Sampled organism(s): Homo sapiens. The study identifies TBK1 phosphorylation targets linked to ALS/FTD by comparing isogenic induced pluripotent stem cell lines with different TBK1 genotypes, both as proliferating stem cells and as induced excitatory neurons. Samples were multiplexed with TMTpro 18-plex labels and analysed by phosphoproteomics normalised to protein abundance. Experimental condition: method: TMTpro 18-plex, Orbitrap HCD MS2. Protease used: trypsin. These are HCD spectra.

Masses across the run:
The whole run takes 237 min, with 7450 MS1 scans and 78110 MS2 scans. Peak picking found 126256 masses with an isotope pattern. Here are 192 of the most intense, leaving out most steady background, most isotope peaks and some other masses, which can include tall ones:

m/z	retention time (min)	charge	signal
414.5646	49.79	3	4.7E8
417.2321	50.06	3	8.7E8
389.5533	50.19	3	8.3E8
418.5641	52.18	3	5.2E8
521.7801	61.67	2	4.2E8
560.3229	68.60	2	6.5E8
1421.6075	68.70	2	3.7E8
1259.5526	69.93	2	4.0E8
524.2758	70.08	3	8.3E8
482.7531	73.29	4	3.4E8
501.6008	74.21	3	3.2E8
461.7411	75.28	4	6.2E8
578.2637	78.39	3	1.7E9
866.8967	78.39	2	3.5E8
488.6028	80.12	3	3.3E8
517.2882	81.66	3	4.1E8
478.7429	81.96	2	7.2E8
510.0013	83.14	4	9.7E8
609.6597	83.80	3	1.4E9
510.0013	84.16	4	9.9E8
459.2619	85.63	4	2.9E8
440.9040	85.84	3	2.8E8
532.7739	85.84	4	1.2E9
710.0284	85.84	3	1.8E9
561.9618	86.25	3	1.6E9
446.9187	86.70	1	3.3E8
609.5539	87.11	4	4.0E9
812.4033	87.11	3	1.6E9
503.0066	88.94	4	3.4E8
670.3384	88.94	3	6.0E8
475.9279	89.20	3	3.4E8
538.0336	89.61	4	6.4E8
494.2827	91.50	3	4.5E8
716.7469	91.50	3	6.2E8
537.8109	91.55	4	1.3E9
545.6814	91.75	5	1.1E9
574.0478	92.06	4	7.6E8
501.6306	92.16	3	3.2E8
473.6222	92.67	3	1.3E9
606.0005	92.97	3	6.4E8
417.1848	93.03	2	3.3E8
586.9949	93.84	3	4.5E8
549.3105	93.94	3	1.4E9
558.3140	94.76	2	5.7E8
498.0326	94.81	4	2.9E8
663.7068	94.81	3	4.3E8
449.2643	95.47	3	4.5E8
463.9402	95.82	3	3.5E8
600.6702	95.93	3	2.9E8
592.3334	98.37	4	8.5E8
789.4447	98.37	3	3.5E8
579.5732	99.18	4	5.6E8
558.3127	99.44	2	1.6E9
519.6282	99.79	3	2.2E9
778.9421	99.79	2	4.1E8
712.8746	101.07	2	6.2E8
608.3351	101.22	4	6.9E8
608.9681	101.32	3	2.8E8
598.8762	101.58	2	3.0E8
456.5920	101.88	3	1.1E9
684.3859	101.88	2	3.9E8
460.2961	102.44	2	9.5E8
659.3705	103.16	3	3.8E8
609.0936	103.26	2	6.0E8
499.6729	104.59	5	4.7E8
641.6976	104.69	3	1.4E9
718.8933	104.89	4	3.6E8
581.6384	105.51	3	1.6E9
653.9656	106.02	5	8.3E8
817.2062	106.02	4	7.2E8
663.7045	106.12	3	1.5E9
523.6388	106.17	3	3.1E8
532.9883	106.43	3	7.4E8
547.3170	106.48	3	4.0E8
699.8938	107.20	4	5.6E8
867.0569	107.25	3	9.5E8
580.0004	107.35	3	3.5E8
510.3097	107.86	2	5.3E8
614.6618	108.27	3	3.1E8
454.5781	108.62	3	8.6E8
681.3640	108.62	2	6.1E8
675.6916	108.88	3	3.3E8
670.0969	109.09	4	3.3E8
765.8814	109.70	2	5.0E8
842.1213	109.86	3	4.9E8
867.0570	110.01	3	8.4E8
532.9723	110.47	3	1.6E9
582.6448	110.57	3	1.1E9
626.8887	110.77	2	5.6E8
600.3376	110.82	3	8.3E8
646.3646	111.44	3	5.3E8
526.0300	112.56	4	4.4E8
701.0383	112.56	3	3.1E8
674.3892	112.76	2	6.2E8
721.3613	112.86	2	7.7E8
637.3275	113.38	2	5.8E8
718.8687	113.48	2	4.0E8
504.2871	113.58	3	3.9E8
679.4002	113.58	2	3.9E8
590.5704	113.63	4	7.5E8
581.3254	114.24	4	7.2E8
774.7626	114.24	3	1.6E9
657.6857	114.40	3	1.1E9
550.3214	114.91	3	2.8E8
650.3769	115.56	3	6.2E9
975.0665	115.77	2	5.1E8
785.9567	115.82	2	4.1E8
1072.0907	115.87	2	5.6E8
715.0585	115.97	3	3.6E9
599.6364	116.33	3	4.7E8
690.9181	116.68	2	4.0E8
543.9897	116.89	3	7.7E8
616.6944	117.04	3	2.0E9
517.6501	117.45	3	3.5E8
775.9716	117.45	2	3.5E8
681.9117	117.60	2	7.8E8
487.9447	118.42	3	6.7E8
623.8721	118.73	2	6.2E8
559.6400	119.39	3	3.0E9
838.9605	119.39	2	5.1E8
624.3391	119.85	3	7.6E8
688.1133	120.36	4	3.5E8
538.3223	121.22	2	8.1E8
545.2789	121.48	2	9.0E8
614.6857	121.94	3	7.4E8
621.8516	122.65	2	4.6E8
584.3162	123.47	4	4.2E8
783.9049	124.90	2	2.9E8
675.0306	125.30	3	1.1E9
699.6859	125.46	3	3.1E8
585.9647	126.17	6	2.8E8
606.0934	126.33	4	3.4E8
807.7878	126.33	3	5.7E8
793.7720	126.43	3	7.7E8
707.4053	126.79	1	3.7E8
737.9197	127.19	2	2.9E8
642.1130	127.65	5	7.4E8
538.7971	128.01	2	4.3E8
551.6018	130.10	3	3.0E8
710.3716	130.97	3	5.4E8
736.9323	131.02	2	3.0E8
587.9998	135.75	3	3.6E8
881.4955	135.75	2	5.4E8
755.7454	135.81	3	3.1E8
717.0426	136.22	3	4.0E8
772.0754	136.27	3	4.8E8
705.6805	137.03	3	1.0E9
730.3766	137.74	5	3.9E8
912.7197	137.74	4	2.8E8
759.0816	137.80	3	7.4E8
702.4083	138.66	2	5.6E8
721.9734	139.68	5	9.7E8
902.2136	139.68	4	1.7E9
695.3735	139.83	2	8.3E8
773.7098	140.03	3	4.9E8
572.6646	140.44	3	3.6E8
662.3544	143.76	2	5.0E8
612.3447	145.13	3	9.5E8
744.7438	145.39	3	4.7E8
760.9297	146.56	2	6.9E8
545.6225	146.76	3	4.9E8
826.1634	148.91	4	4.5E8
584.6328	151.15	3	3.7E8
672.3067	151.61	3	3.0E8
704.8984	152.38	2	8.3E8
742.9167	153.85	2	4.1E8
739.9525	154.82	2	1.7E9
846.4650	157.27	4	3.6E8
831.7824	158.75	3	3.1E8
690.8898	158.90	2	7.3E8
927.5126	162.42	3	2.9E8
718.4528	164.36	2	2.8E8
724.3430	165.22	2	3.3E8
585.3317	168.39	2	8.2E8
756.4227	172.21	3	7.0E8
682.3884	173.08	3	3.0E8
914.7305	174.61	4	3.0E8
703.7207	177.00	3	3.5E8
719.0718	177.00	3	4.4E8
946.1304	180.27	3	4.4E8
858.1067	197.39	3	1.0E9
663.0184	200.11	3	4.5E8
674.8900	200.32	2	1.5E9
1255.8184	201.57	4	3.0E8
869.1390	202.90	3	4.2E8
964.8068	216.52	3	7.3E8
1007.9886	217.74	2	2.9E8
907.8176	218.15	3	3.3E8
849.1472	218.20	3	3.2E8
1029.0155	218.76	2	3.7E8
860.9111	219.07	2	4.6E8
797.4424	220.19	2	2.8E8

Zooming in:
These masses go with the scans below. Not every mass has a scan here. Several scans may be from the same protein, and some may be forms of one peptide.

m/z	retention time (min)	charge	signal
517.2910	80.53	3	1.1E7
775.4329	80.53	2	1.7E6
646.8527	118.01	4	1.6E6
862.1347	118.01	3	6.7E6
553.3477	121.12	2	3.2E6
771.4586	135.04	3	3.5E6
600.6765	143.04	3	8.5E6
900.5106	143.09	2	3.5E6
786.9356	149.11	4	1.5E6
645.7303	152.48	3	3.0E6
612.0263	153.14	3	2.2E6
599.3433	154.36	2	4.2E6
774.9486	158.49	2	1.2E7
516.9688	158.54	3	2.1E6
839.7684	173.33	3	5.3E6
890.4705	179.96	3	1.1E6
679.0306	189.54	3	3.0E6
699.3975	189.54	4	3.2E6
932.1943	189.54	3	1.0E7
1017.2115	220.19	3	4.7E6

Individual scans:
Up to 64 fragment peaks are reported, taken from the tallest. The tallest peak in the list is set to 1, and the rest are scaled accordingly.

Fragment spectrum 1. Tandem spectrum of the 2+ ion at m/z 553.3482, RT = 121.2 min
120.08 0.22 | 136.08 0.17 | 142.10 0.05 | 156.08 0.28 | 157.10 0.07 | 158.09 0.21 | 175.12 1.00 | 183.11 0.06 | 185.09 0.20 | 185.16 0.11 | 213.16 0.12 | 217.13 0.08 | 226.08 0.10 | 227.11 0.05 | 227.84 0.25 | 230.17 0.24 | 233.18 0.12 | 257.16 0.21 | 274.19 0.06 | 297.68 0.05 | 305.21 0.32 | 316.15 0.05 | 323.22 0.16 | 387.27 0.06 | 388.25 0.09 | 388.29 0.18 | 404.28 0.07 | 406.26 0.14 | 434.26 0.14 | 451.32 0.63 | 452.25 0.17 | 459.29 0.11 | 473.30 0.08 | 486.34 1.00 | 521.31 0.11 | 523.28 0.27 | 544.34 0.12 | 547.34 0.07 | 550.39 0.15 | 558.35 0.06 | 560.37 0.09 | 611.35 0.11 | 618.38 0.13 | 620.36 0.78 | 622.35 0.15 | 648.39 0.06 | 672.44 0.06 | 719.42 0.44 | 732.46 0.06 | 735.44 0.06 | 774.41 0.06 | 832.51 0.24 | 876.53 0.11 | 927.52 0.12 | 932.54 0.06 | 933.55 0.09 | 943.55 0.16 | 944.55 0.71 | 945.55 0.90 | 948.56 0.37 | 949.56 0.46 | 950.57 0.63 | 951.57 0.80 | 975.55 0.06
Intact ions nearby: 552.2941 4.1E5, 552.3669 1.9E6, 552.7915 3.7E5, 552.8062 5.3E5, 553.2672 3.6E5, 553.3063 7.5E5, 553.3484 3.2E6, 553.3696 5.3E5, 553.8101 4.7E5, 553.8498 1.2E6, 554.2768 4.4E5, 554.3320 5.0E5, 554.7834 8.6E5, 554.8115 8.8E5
Proposed peptide: (+304.21)-TVDVIVR
Estimated probability: 0.99
Protein: Microtubule-actin cross-linking factor 1, isoforms 1/2/3/4/5 (MACF1, Q9UPN3)
Matched peaks: 175.12: y1, 274.19: y2, 387.27: y3, 486.34: y4, 406.26: b1, 620.36: b3, 719.42: b4, 832.51: b5, 158.09: y1-NH3, 257.16: y2-NH3, 544.34: parent-H2O 2+, 305.21: tag ion

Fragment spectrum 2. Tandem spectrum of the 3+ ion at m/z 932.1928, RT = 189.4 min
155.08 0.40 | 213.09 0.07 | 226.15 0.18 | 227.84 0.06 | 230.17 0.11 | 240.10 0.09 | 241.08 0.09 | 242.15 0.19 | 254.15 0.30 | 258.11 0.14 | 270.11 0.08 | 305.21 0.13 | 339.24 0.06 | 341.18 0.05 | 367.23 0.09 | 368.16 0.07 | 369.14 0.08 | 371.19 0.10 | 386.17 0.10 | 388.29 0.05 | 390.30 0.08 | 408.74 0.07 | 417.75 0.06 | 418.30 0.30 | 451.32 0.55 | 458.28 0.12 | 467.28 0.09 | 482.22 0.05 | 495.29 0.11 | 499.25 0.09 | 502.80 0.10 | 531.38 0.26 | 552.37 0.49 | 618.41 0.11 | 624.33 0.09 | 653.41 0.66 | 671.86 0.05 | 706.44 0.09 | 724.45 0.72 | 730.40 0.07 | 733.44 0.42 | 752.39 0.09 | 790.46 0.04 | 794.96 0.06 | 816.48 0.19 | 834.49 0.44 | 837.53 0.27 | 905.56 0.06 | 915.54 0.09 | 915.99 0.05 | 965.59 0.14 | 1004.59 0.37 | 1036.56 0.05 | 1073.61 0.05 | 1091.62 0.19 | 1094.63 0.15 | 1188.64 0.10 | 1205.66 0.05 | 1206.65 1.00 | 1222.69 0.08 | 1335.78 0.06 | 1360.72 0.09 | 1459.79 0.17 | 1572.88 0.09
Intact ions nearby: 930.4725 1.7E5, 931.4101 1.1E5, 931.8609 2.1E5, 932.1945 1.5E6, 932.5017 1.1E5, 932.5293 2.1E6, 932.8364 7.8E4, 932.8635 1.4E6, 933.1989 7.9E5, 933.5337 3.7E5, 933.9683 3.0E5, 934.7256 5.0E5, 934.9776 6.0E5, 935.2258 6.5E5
Proposed peptide: (+304.21)-LLSDTVASDPGVLQEQLATTK(+304.21)
Estimated probability: 0.99
Protein: Microtubule-actin cross-linking factor 1, isoforms 1/2/3/4/5 (MACF1, Q9UPN3)
Matched peaks: 451.32: y1, 552.37: y2, 653.41: y3, 724.45: y4, 837.53: y5, 965.59: y6, 1094.63: y7, 1222.69: y8, 1335.78: y9, 794.96: y12 2+, 418.30: b1, 531.38: b2, 618.41: b3, 733.44: b4, 834.49: b5, 1004.59: b7, 1091.62: b8, 1206.65: b9, 1360.72: b11, 1459.79: b12, 1572.88: b13, 706.44: y4-H2O, 1205.66: y8-NH3, 816.48: b5-H2O, 915.54: b6-H2O, 1073.61: b8-H2O, 1188.64: b9-H2O, 390.30: a1, 155.08: internal-PG, 213.09: internal-DP, 240.10: internal-QE-H2O, 242.15: internal-LQ, 254.15: internal-PGV, 258.11: internal-QE, 270.11: internal-DPG, 367.23: internal-PGVL, 368.16: internal-QEQ-H2O, 371.19: internal-LQE, 386.17: internal-QEQ, 495.29: internal-PGVLQ, 499.25: internal-LQEQ, 624.33: internal-PGVLQE, 305.21: tag ion

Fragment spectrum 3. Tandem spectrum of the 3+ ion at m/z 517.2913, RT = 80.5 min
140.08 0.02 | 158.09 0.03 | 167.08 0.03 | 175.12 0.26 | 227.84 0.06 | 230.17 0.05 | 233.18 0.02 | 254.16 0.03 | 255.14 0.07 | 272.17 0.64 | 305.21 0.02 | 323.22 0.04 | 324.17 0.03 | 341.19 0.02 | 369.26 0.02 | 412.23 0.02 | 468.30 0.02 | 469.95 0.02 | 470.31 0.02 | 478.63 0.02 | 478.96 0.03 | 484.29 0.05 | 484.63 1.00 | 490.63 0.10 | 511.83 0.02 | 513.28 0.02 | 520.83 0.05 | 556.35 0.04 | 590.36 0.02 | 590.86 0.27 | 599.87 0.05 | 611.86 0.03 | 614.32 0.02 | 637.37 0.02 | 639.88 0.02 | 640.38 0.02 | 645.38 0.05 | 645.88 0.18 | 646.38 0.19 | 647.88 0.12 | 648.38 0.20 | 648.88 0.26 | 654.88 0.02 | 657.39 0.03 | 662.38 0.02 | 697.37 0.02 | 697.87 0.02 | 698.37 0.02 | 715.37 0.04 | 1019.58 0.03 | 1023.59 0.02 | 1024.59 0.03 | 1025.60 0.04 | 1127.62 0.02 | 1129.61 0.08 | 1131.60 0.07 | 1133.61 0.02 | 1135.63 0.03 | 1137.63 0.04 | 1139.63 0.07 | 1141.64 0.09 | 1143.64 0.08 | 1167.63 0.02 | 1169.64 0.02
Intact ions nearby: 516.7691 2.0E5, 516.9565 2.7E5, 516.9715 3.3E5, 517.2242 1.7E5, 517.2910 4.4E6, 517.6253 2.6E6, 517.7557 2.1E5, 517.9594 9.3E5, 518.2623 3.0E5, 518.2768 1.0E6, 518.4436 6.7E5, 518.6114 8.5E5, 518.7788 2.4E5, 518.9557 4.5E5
Proposed peptide: (+304.21)-K(+304.21)TTTAS(+79.97)PR
Estimated probability: 0.98
Protein: Microtubule-actin cross-linking factor 1, isoforms 1/2/3/4/5 (MACF1, Q9UPN3)
Matched peaks: 175.12: y1, 272.17: y2, 369.26: b1 2+, 470.31: b3 2+, 520.83: b4 2+, 556.35: b5 2+, 158.09: y1-NH3, 254.16: y2-H2O, 255.14: y2-NH3, 341.19: y3-H3PO4, 412.23: y4-H3PO4, 513.28: y5-H3PO4, 614.32: y6-H3PO4, 715.37: y7-H3PO4, 511.83: b4-H2O 2+, 590.86: b6-H3PO4 2+, 484.63: parent-H3PO4 3+, 305.21: tag ion

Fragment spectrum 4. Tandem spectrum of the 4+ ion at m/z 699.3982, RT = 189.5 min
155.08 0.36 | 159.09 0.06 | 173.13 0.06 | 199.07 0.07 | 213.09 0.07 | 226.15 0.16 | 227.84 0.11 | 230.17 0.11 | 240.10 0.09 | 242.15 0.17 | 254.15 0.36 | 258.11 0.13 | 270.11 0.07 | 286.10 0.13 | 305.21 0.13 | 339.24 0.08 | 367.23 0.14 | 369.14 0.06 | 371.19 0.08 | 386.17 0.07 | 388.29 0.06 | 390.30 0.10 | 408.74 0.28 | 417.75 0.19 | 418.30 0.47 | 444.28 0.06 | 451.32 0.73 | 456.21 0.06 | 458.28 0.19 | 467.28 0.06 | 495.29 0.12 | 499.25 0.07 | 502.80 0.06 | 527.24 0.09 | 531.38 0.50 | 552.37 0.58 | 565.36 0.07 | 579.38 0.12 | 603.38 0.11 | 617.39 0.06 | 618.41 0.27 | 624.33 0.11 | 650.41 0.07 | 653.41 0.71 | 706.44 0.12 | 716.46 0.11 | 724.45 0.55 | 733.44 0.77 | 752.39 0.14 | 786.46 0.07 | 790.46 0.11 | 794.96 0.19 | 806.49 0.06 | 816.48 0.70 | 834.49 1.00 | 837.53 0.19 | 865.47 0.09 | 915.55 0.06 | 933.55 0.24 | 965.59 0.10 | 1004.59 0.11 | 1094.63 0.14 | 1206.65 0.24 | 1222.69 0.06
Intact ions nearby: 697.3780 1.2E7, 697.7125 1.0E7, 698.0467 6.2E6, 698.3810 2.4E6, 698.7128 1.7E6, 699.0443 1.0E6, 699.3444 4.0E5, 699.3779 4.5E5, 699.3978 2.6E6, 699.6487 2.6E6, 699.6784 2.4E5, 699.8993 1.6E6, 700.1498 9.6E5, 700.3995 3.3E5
The same neutral mass as scan 2, in a different charge state and at about the same time. The peaks in common include that scan's y2, y3, y4, y5, y6, y7, y8 and y12 2+.
Proposed peptide: (+304.21)-LLSDTVASDPGVLQEQLATTK(+304.21)
Estimated probability: 0.99
Protein: Microtubule-actin cross-linking factor 1, isoforms 1/2/3/4/5 (MACF1, Q9UPN3)
Matched peaks: 451.32: y1, 552.37: y2, 653.41: y3, 724.45: y4, 837.53: y5, 965.59: y6, 1094.63: y7, 1222.69: y8, 794.96: y12 2+, 418.30: b1, 531.38: b2, 618.41: b3, 733.44: b4, 834.49: b5, 933.55: b6, 1004.59: b7, 1206.65: b9, 706.44: y4-H2O, 816.48: b5-H2O, 915.55: b6-H2O, 390.30: a1, 806.49: a5, 155.08: internal-PG, 213.09: internal-DP, 240.10: internal-QE-H2O, 242.15: internal-LQ, 254.15: internal-PGV, 258.11: internal-QE, 270.11: internal-DPG, 367.23: internal-PGVL, 371.19: internal-LQE, 386.17: internal-QEQ, 495.29: internal-PGVLQ, 499.25: internal-LQEQ, 624.33: internal-PGVLQE, 305.21: tag ion

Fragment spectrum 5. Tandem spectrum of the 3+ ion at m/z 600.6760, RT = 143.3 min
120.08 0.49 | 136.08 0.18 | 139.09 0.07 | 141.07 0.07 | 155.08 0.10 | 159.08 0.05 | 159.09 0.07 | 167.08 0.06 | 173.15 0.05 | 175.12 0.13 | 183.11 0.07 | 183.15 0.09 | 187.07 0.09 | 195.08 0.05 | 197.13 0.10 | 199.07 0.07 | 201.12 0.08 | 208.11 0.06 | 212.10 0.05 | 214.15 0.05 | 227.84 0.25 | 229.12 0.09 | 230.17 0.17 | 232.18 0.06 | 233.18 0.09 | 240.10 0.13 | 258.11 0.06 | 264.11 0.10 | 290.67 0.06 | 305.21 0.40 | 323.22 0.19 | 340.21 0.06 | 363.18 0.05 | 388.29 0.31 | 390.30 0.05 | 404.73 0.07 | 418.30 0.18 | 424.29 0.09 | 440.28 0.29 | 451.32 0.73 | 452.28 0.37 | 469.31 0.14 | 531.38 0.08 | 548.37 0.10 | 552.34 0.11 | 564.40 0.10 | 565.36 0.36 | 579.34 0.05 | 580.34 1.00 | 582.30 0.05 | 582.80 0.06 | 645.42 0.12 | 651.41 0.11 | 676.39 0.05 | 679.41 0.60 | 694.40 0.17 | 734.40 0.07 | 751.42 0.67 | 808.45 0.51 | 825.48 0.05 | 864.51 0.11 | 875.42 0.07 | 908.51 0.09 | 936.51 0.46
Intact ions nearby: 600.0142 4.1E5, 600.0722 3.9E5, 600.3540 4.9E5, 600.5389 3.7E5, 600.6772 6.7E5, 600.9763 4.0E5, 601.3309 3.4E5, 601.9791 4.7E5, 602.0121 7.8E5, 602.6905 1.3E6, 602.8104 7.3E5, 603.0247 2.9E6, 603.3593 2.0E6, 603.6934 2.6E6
Proposed peptide: (+304.21)-FQVEQIGENK(+304.21)
Estimated probability: 0.99
Protein: Microtubule-actin cross-linking factor 1, isoforms 1/2/3/4/5 (MACF1, Q9UPN3)
Matched peaks: 451.32: y1, 565.36: y2, 694.40: y3, 751.42: y4, 864.51: y5, 452.28: b1, 580.34: b2, 679.41: b3, 808.45: b4, 936.51: b5, 676.39: y3-H2O, 734.40: y4-NH3, 424.29: a1, 552.34: a2, 651.41: a3, 908.51: a5, 159.08: internal-GE-CO, 187.07: internal-GE, 201.12: internal-VE-CO, 229.12: internal-VE, 240.10: internal-EQ-H2O, 258.11: internal-EQ, 120.08: F immonium, 305.21: tag ion

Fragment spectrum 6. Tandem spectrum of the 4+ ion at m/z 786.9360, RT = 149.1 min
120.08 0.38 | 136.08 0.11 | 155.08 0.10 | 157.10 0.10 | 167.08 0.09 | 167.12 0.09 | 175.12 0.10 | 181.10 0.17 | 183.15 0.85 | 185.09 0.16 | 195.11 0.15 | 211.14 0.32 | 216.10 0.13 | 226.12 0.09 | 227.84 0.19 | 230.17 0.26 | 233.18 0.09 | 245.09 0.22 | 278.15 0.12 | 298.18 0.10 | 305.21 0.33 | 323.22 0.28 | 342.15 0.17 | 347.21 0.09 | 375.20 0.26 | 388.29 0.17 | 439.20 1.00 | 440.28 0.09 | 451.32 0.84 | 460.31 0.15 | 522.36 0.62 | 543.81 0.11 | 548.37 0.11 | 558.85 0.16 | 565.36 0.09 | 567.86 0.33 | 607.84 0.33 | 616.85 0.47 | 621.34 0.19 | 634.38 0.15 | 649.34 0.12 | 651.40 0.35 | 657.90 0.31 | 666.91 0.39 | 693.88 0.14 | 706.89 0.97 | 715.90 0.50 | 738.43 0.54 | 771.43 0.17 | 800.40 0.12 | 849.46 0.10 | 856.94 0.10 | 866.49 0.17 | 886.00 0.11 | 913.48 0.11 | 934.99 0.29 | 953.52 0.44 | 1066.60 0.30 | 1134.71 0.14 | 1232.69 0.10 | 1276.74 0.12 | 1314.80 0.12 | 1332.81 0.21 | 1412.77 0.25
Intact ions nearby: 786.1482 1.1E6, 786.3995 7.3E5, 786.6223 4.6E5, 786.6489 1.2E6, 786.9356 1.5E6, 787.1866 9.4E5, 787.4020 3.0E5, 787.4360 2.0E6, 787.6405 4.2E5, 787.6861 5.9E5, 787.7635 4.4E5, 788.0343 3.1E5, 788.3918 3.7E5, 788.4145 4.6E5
Proposed peptide: (+304.21)-K(+304.21)S(+79.97)LSQPTPPPM(+15.99)PILSQSEAK(+304.21)
Estimated probability: 0.85
Alternatives: (+304.21)-K(+304.21)SLS(+79.97)QPTPPPM(+15.99)PILSQSEAK(+304.21) (confidence 0.10)
The peaks do not settle the modification site.
Protein: Microtubule-actin cross-linking factor 1, isoforms 1/2/3/4/5 (MACF1, Q9UPN3)
Matched peaks (best match): 451.32: y1, 522.36: y2, 651.40: y3, 738.43: y4, 866.49: y5, 953.52: y6, 1066.60: y7, 1276.74: y9, 1232.69: b5, 616.85: b5 2+, 715.90: b7 2+, 934.99: b11 2+, 849.46: y5-NH3, 460.31: b3-H3PO4 2+, 543.81: b4-H2O 2+, 1134.71: b5-H3PO4, 567.86: b5-H3PO4 2+, 607.84: b5-H2O 2+, 1332.81: b7-H3PO4, 1412.77: b7-H2O, 666.91: b7-H3PO4 2+, 706.89: b7-H2O 2+, 886.00: b11-H3PO4 2+, 167.12: internal-PP-CO, 183.15: internal-PI-CO, 195.11: internal-PP, 211.14: internal-PI, 216.10: internal-SQ, 226.12: internal-QP, 245.09: internal-PM(+15.99), 342.15: internal-PPM(+15.99), 439.20: internal-PPPM(+15.99), 649.34: internal-PPPM(+15.99)PI, 305.21: tag ion

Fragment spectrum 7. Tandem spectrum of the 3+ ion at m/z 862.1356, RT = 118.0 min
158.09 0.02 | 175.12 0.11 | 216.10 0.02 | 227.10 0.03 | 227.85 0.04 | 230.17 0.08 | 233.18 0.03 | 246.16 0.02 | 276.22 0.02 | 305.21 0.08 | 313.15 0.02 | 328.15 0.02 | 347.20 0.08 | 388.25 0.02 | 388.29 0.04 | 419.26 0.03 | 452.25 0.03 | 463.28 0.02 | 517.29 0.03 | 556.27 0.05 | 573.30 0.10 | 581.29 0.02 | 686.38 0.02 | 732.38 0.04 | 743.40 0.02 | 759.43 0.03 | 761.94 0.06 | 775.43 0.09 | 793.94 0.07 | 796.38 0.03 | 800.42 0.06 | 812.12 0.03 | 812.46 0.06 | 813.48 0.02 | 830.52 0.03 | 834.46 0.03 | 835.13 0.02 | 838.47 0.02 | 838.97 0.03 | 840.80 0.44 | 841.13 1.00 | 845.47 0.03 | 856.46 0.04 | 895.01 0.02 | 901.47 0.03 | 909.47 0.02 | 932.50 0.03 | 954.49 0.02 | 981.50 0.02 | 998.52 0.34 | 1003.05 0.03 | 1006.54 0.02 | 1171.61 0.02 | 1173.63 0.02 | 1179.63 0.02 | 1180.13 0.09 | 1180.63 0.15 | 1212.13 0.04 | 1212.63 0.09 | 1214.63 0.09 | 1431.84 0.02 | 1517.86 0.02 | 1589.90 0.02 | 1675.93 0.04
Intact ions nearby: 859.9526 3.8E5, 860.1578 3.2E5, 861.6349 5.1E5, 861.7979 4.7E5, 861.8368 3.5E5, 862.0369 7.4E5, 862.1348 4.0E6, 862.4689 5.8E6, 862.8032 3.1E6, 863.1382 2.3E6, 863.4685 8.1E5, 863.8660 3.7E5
Proposed peptide: (+304.21)-M(+15.99)ESQLSASK(+304.21)PTGGLPETAR
Estimated probability: 0.99
Protein: Microtubule-actin cross-linking factor 1, isoforms 1/2/3/4/5 (MACF1, Q9UPN3)
Matched peaks: 175.12: y1, 246.16: y2, 347.20: y3, 573.30: y5, 686.38: y6, 743.40: y7, 800.42: y8, 901.47: y9, 998.52: y10, 1517.86: y12, 759.43: y12 2+, 1675.93: y14, 838.47: y14 2+, 895.01: y15 2+, 452.25: b1, 581.29: b2, 796.38: b4, 909.47: b5, 793.94: b9 2+, 1006.54: b14 2+, 158.09: y1-NH3, 556.27: y5-NH3, 981.50: y10-NH3, 517.29: b2-CH4SO, 732.38: b4-CH4SO, 845.47: b5-CH4SO, 932.50: b6-CH4SO, 840.80: parent-CH4SO 3+, 856.46: parent-NH3 3+, 216.10: internal-TGG, 313.15: internal-PTGG, 328.15: internal-PET, 305.21: tag ion, 838.97: y14 2+ iso1, 841.13: parent-CH4SO 3+ iso1

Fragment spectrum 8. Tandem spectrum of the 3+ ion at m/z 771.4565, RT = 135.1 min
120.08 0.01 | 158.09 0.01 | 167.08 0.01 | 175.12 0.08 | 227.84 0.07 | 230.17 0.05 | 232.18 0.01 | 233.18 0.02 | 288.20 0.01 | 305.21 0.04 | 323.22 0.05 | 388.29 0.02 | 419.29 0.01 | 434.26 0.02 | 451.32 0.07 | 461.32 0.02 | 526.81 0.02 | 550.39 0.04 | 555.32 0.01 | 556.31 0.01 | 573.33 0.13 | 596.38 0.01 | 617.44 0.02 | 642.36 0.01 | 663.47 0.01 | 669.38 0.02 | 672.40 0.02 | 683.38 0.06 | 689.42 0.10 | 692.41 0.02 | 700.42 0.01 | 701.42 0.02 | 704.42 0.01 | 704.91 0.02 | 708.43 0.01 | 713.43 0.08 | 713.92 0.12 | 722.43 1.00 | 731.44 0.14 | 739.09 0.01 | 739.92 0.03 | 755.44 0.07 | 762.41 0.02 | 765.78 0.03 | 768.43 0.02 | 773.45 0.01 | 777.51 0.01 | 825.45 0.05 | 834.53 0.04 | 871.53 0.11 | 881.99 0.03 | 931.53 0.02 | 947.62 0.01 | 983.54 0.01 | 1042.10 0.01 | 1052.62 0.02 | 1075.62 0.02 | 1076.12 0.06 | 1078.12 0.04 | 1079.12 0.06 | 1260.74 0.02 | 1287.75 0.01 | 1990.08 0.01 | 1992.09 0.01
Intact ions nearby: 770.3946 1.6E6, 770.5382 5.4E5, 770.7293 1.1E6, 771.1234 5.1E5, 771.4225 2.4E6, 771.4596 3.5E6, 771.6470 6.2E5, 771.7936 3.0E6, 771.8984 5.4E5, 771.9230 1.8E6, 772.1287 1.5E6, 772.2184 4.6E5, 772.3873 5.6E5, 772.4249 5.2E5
Proposed peptide: (+304.21)-EGK(+304.21)EPSEIGNLVK(+304.21)
Estimated probability: 0.99
Protein: Microtubule-actin cross-linking factor 1, isoforms 1/2/3/4/5 (MACF1, Q9UPN3)
Matched peaks: 451.32: y1, 550.39: y2, 663.47: y3, 777.51: y4, 834.53: y5, 947.62: y6, 1260.74: y9, 434.26: b1, 1052.62: b4, 526.81: b4 2+, 683.38: b7 2+, 739.92: b8 2+, 768.43: b9 2+, 825.45: b10 2+, 881.99: b11 2+, 931.53: b12 2+, 765.78: parent-NH3 3+, 305.21: tag ion

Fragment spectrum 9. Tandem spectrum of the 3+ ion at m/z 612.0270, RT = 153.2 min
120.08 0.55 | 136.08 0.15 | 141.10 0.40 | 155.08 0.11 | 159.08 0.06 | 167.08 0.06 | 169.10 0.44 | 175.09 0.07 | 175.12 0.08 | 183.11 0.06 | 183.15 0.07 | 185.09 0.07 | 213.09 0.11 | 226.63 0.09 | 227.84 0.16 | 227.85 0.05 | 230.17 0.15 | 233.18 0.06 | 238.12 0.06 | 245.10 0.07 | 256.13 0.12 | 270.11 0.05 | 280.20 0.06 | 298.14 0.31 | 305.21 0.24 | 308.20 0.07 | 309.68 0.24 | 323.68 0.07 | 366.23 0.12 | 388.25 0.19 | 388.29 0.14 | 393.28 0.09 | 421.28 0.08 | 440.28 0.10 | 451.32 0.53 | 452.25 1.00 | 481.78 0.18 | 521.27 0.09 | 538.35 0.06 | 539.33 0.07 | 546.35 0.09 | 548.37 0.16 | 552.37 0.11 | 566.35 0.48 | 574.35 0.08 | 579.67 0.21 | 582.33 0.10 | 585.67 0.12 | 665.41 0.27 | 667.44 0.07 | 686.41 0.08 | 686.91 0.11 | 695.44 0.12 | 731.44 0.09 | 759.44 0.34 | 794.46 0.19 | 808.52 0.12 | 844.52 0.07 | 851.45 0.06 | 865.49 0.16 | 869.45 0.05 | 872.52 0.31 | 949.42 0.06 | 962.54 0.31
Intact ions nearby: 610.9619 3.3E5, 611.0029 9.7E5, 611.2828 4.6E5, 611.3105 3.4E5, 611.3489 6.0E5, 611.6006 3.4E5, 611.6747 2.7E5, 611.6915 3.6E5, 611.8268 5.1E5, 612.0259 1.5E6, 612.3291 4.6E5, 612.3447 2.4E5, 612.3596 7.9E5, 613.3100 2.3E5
Proposed peptide: (+304.21)-M(+15.99)PPLIPAEVDK(+304.21)
Estimated probability: 0.99
Protein: Microtubule-actin cross-linking factor 1, isoforms 1/2/3/4/5 (MACF1, Q9UPN3)
Matched peaks: 451.32: y1, 566.35: y2, 665.41: y3, 794.46: y4, 865.49: y5, 962.54: y6, 481.78: y6 2+, 452.25: b1, 759.44: b4, 872.52: b5, 695.44: b4-CH4SO, 808.52: b5-CH4SO, 731.44: a4, 844.52: a5, 298.14: internal-PAE, 308.20: internal-PPL, 421.28: internal-PPLI, 305.21: tag ion

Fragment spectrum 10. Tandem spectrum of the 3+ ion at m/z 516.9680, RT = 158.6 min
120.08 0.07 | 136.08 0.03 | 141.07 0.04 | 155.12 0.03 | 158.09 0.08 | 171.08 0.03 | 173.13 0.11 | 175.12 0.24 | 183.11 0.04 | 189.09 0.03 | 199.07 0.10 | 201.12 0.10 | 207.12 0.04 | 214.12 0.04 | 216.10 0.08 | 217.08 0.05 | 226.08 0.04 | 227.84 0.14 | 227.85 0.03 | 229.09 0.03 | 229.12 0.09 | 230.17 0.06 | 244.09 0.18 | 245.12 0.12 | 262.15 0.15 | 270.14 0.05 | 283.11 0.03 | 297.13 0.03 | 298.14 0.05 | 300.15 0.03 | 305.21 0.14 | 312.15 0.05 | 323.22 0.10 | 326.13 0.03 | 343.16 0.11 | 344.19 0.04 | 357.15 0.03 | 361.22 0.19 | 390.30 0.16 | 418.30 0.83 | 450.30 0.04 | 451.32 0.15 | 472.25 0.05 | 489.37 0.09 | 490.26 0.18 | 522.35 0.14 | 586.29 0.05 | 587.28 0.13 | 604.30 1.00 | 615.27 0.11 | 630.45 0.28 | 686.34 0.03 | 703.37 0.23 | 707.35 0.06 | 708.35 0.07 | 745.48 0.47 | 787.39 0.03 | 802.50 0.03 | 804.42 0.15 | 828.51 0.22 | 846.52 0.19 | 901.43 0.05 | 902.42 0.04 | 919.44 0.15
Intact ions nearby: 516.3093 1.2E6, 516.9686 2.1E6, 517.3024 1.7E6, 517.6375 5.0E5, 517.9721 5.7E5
Proposed peptide: (+304.21)-LVLDTVNEVSR
Estimated probability: 0.99
Protein: Microtubule-actin cross-linking factor 1, isoforms 1/2/3/4/5 (MACF1, Q9UPN3)
Matched peaks: 175.12: y1, 262.15: y2, 361.22: y3, 490.26: y4, 604.30: y5, 703.37: y6, 804.42: y7, 919.44: y8, 418.30: b1, 630.45: b3, 745.48: b4, 846.52: b5, 158.09: y1-NH3, 245.12: y2-NH3, 344.19: y3-NH3, 472.25: y4-H2O, 586.29: y5-H2O, 587.28: y5-NH3, 686.34: y6-NH3, 787.39: y7-NH3, 901.43: y8-H2O, 902.42: y8-NH3, 828.51: b5-H2O, 390.30: a1, 489.37: a2, 173.13: internal-TV-CO, 183.11: internal-TV-H2O, 189.09: internal-DT-CO, 199.07: internal-DT-H2O, 201.12: internal-TV, 214.12: internal-VN, 216.10: internal-NE-CO, 217.08: internal-DT, 226.08: internal-NE-H2O, 229.12: internal-LD, 244.09: internal-NE, 343.16: internal-VNE, 305.21: tag ion

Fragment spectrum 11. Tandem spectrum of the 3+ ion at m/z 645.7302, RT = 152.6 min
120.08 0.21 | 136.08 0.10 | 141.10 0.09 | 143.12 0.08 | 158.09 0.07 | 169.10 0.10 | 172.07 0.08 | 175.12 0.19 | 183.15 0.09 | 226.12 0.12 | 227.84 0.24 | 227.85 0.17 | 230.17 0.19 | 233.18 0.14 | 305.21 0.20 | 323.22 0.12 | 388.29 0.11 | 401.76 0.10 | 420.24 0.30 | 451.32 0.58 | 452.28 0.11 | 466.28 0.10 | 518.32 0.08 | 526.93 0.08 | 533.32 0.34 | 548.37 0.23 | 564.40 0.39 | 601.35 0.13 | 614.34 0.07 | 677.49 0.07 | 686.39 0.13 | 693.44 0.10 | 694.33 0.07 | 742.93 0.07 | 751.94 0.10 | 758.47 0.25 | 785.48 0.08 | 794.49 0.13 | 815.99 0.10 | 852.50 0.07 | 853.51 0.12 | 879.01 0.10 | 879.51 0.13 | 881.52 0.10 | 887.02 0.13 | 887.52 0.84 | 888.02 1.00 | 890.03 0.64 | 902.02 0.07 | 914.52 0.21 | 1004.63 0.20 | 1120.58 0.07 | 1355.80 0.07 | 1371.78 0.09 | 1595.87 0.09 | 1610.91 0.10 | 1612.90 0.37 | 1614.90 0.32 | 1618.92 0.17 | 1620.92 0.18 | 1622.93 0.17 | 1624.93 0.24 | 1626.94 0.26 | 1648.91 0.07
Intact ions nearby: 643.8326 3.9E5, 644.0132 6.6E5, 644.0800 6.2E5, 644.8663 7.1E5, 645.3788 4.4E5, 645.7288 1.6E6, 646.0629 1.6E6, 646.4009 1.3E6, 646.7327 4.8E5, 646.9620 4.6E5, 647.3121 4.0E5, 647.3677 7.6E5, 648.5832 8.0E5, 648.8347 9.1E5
Proposed peptide: (+304.21)-DIIREPLTELK(+304.21)
Estimated probability: 0.99
Protein: Microtubule-actin cross-linking factor 1, isoforms 1/2/3/4/5 (MACF1, Q9UPN3)
Matched peaks: 451.32: y1, 564.40: y2, 693.44: y3, 794.49: y4, 1004.63: y6, 758.47: y10 2+, 420.24: b1, 533.32: b2, 401.76: b4 2+, 466.28: b5 2+, 1371.78: b9, 686.39: b9 2+, 742.93: b10 2+, 785.48: b4-NH3, 914.52: b5-NH3, 305.21: tag ion

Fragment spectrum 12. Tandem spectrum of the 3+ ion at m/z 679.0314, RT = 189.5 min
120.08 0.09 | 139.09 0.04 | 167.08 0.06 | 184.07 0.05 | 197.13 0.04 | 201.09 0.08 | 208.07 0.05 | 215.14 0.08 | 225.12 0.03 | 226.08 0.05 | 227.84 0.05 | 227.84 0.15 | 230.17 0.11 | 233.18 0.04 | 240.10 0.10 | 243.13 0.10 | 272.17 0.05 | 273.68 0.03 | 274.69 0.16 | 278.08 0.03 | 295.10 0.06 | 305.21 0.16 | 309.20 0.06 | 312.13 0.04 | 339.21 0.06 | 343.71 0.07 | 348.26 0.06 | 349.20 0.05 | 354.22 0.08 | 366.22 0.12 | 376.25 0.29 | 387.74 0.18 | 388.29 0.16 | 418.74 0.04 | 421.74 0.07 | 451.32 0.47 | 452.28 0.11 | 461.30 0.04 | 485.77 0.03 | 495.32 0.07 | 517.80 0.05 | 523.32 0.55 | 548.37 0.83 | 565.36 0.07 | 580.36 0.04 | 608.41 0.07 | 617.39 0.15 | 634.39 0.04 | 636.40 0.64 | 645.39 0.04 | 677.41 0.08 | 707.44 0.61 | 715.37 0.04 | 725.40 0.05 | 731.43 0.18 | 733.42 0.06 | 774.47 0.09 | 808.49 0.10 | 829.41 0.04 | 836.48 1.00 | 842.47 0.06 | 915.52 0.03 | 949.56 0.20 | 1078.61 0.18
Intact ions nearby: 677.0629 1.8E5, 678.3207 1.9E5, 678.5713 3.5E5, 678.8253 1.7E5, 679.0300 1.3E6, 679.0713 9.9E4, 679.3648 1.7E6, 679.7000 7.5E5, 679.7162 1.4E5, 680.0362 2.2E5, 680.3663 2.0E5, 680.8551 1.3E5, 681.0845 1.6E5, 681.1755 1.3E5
Proposed peptide: (+304.21)-AFLAELEQNS(+79.97)PK(+304.21)
Estimated probability: 0.99
Protein: Microtubule-actin cross-linking factor 1, isoforms 1/2/3/4/5 (MACF1, Q9UPN3)
Matched peaks: 451.32: y1, 548.37: y2, 274.69: y2 2+, 715.37: y3, 829.41: y4, 376.25: b1, 523.32: b2, 636.40: b3, 707.44: b4, 836.48: b5, 949.56: b6, 1078.61: b7, 617.39: y3-H3PO4, 309.20: y3-H3PO4 2+, 731.43: y4-H3PO4, 366.22: y4-H3PO4 2+, 348.26: a1, 495.32: a2, 608.41: a3, 808.49: a5, 201.09: internal-AE, 215.14: internal-EL-CO, 225.12: internal-EL-H2O, 243.13: internal-EL, 120.08: F immonium, 305.21: tag ion

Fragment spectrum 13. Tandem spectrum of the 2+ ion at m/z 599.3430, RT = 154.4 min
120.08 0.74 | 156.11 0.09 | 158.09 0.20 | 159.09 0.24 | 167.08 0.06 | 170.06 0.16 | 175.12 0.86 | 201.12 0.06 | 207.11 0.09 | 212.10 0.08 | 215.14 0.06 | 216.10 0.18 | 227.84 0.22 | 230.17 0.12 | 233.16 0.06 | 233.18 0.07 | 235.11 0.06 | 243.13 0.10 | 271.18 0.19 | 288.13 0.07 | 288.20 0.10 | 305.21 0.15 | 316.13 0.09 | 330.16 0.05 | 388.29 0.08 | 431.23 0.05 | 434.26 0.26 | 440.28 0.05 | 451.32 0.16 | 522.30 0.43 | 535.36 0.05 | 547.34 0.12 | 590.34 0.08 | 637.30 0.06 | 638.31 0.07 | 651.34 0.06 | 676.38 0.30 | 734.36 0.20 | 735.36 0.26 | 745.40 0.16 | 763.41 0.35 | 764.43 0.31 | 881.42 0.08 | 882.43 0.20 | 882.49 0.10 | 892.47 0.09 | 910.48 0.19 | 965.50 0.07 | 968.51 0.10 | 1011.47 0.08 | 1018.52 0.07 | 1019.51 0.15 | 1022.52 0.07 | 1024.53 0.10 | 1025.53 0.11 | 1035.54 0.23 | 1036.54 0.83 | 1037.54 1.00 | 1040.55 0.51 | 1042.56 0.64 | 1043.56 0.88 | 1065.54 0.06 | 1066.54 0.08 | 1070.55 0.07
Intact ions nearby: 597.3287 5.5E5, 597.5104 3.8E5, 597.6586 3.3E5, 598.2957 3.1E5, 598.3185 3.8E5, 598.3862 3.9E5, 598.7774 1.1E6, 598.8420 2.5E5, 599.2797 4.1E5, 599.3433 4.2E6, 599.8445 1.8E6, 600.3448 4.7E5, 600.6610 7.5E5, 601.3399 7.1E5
Proposed peptide: (+304.21)-ELESFLR
Estimated probability: 0.85
Alternatives: something unlisted (confidence 0.15)
Protein: Microtubule-actin cross-linking factor 1, isoforms 1/2/3/4/5 (MACF1, Q9UPN3)
Matched peaks: 175.12: y1, 288.20: y2, 522.30: y4, 651.34: y5, 764.43: y6, 434.26: b1, 547.34: b2, 676.38: b3, 763.41: b4, 910.48: b5, 158.09: y1-NH3, 271.18: y2-NH3, 745.40: b4-H2O, 892.47: b5-H2O, 882.49: a5, 590.34: parent-H2O 2+, 330.16: internal-LES, 120.08: F immonium, 305.21: tag ion

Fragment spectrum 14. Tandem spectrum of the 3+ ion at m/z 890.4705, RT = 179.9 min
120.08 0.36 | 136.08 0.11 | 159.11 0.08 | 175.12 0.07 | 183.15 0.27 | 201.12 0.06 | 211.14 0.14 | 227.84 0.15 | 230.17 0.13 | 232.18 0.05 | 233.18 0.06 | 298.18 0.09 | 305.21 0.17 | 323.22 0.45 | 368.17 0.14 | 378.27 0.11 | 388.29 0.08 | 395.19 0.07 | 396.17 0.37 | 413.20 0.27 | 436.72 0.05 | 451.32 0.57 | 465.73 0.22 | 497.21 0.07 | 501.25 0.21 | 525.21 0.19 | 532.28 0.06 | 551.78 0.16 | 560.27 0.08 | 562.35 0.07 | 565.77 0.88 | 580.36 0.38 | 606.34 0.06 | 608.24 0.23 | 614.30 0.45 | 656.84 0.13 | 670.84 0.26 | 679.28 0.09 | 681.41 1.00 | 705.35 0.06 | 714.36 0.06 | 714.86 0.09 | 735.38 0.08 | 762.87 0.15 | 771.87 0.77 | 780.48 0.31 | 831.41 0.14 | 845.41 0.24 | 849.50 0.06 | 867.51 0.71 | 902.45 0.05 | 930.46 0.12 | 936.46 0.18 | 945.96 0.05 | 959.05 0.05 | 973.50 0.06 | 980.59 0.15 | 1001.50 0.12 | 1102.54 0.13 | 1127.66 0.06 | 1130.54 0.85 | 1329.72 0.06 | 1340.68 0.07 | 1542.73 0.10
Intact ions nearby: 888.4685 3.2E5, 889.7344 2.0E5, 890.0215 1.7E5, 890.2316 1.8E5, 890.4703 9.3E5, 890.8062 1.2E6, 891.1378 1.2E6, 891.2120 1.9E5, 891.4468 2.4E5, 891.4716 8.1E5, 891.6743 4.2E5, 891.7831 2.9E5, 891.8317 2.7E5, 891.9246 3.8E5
Proposed peptide: (+304.21)-Q(-17.03)FHETAEPISDFLSVTEK(+304.21)
Estimated probability: 0.70
Alternatives: something unlisted (confidence 0.30)
Protein: Microtubule-actin cross-linking factor 1, isoforms 1/2/3/4/5 (MACF1, Q9UPN3), if the peptide is right
Matched peaks: 451.32: y1, 580.36: y2, 681.41: y3, 780.48: y4, 867.51: y5, 980.59: y6, 1127.66: y7, 1329.72: y9, 930.46: b5, 465.73: b5 2+, 1001.50: b6, 501.25: b6 2+, 1130.54: b7, 565.77: b7 2+, 614.30: b8 2+, 1340.68: b9, 670.84: b9 2+, 714.36: b10 2+, 1542.73: b11, 771.87: b11 2+, 845.41: b12 2+, 562.35: y2-H2O, 849.50: y5-H2O, 656.84: y9-NH3 2+, 705.35: b10-H2O 2+, 762.87: b11-H2O 2+, 936.46: b14-H2O 2+, 973.50: a6, 1102.54: a7, 183.15: internal-PI-CO, 201.12: internal-IS, 211.14: internal-PI, 298.18: internal-PIS, 413.20: internal-PISD, 560.27: internal-PISDF, 120.08: F immonium, 305.21: tag ion, 714.86: b10 2+ iso1

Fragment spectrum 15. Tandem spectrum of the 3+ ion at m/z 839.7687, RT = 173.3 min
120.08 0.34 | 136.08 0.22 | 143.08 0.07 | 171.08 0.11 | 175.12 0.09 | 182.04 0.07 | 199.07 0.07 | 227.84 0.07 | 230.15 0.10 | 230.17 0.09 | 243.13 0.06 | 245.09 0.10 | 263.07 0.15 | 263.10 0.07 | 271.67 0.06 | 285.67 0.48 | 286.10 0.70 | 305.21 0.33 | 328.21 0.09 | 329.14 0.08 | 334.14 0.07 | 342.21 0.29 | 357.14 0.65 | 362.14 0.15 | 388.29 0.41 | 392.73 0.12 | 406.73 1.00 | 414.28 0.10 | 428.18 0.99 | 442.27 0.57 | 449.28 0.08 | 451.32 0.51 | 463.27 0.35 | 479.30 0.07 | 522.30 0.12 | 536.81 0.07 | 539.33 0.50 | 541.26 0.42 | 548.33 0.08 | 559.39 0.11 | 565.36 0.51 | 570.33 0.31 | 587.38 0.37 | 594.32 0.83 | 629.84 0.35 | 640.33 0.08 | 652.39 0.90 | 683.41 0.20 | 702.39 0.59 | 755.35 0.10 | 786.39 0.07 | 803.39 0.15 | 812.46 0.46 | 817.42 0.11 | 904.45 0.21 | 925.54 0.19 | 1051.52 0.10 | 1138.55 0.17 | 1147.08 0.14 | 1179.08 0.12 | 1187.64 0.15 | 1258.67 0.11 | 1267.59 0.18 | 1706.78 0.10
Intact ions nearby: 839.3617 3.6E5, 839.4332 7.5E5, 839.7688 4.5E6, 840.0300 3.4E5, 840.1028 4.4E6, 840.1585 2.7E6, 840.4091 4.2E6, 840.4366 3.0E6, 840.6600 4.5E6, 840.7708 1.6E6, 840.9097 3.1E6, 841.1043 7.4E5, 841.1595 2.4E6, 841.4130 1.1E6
Proposed peptide: (+304.21)-HQLEIFDALGSQAC(+47.98)SNK(+304.21)
Estimated probability: 0.90
Protein: Microtubule-actin cross-linking factor 1, isoforms 1/2/3/4/5 (MACF1, Q9UPN3)
Matched peaks: 451.32: y1, 565.36: y2, 652.39: y3, 803.39: y4, 442.27: b1, 570.33: b2, 285.67: b2 2+, 683.41: b3, 342.21: b3 2+, 812.46: b4, 406.73: b4 2+, 925.54: b5, 463.27: b5 2+, 536.81: b6 2+, 1187.64: b7, 594.32: b7 2+, 1258.67: b8, 629.84: b8 2+, 548.33: y2-NH3, 414.28: a1, 243.13: internal-LE, 263.10: internal-FD, 334.14: internal-FDA, 120.08: F immonium, 305.21: tag ion

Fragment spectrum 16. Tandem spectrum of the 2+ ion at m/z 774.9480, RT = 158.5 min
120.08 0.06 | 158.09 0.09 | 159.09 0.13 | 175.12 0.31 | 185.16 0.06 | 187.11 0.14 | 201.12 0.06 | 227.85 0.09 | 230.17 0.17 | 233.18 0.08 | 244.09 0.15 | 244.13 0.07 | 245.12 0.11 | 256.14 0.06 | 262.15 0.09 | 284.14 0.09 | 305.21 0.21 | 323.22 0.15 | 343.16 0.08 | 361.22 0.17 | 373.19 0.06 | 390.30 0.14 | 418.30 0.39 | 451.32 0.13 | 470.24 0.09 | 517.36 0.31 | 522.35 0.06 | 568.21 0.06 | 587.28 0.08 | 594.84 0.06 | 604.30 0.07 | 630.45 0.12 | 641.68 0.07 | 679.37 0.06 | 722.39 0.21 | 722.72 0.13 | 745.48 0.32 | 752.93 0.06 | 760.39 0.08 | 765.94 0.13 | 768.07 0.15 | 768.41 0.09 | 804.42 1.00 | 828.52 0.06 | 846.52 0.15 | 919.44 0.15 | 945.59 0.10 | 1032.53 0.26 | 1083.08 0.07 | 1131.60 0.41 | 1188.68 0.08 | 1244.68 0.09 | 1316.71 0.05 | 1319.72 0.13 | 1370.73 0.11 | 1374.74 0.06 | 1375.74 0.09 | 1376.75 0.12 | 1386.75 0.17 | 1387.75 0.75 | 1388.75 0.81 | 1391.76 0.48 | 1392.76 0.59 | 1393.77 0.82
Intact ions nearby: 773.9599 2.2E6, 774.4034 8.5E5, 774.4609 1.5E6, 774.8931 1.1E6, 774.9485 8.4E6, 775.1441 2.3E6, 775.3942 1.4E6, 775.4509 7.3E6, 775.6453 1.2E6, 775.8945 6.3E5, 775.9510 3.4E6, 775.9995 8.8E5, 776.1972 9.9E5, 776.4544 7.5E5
Same neutral mass as scan 10, at another charge and at about the same time. Recurring here: scan 10's b4, b5, y1, y2, y3, y5, y7 and y8.
Proposed peptide: (+304.21)-LVLDTVNEVSR
Estimated probability: 0.99
Protein: Microtubule-actin cross-linking factor 1, isoforms 1/2/3/4/5 (MACF1, Q9UPN3)
Matched peaks: 175.12: y1, 262.15: y2, 361.22: y3, 604.30: y5, 804.42: y7, 919.44: y8, 1032.53: y9, 1131.60: y10, 418.30: b1, 517.36: b2, 630.45: b3, 745.48: b4, 846.52: b5, 945.59: b6, 1188.68: b8, 158.09: y1-NH3, 245.12: y2-NH3, 587.28: y5-NH3, 828.52: b5-H2O, 390.30: a1, 765.94: parent-H2O 2+, 343.16: internal-VNE, 305.21: tag ion

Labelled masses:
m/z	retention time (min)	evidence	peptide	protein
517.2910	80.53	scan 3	(+304.21)-K(+304.21)TTTAS(+79.97)PR	MACF1
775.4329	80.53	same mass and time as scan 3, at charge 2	(+304.21)-K(+304.21)TTTAS(+79.97)PR	MACF1
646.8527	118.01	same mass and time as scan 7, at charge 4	(+304.21)-M(+15.99)ESQLSASK(+304.21)PTGGLPETAR	MACF1
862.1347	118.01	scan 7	(+304.21)-M(+15.99)ESQLSASK(+304.21)PTGGLPETAR	MACF1
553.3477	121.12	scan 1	(+304.21)-TVDVIVR	MACF1
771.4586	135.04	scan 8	(+304.21)-EGK(+304.21)EPSEIGNLVK(+304.21)	MACF1
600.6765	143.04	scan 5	(+304.21)-FQVEQIGENK(+304.21)	MACF1
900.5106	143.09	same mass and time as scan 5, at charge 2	(+304.21)-FQVEQIGENK(+304.21)	MACF1
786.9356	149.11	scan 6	(+304.21)-K(+304.21)S(+79.97)LSQPTPPPM(+15.99)PILSQSEAK(+304.21) (site uncertain)	MACF1
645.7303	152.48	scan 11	(+304.21)-DIIREPLTELK(+304.21)	MACF1
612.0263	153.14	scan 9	(+304.21)-M(+15.99)PPLIPAEVDK(+304.21)	MACF1
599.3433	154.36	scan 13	(+304.21)-ELESFLR	MACF1
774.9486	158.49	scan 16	(+304.21)-LVLDTVNEVSR	MACF1
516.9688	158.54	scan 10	(+304.21)-LVLDTVNEVSR	MACF1
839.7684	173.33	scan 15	(+304.21)-HQLEIFDALGSQAC(+47.98)SNK(+304.21)	MACF1
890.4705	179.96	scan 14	(+304.21)-Q(-17.03)FHETAEPISDFLSVTEK(+304.21) (uncertain)	MACF1, if the peptide is right
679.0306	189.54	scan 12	(+304.21)-AFLAELEQNS(+79.97)PK(+304.21)	MACF1
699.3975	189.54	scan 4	(+304.21)-LLSDTVASDPGVLQEQLATTK(+304.21)	MACF1
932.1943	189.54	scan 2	(+304.21)-LLSDTVASDPGVLQEQLATTK(+304.21)	MACF1
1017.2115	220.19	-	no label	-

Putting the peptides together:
- Scans 1, 2, 3, 4, 5, 6, 7, 8, 9, 10, 11, 12, 13, 15 and 16: 13 peptides of Microtubule-actin cross-linking factor 1, isoforms 1/2/3/4/5 (MACF1, Q9UPN3). These scans cover residues 797-803, 1158-1164, 3958-3970, 4025-4045, 4512-4523, 5036-5052, 5617-5627, 5916-5926, 6191-6201, 6351-6369, 6966-6985, 7139-7148 and 7375-7382 of its 7388 residues. Scan 14 may belong here too.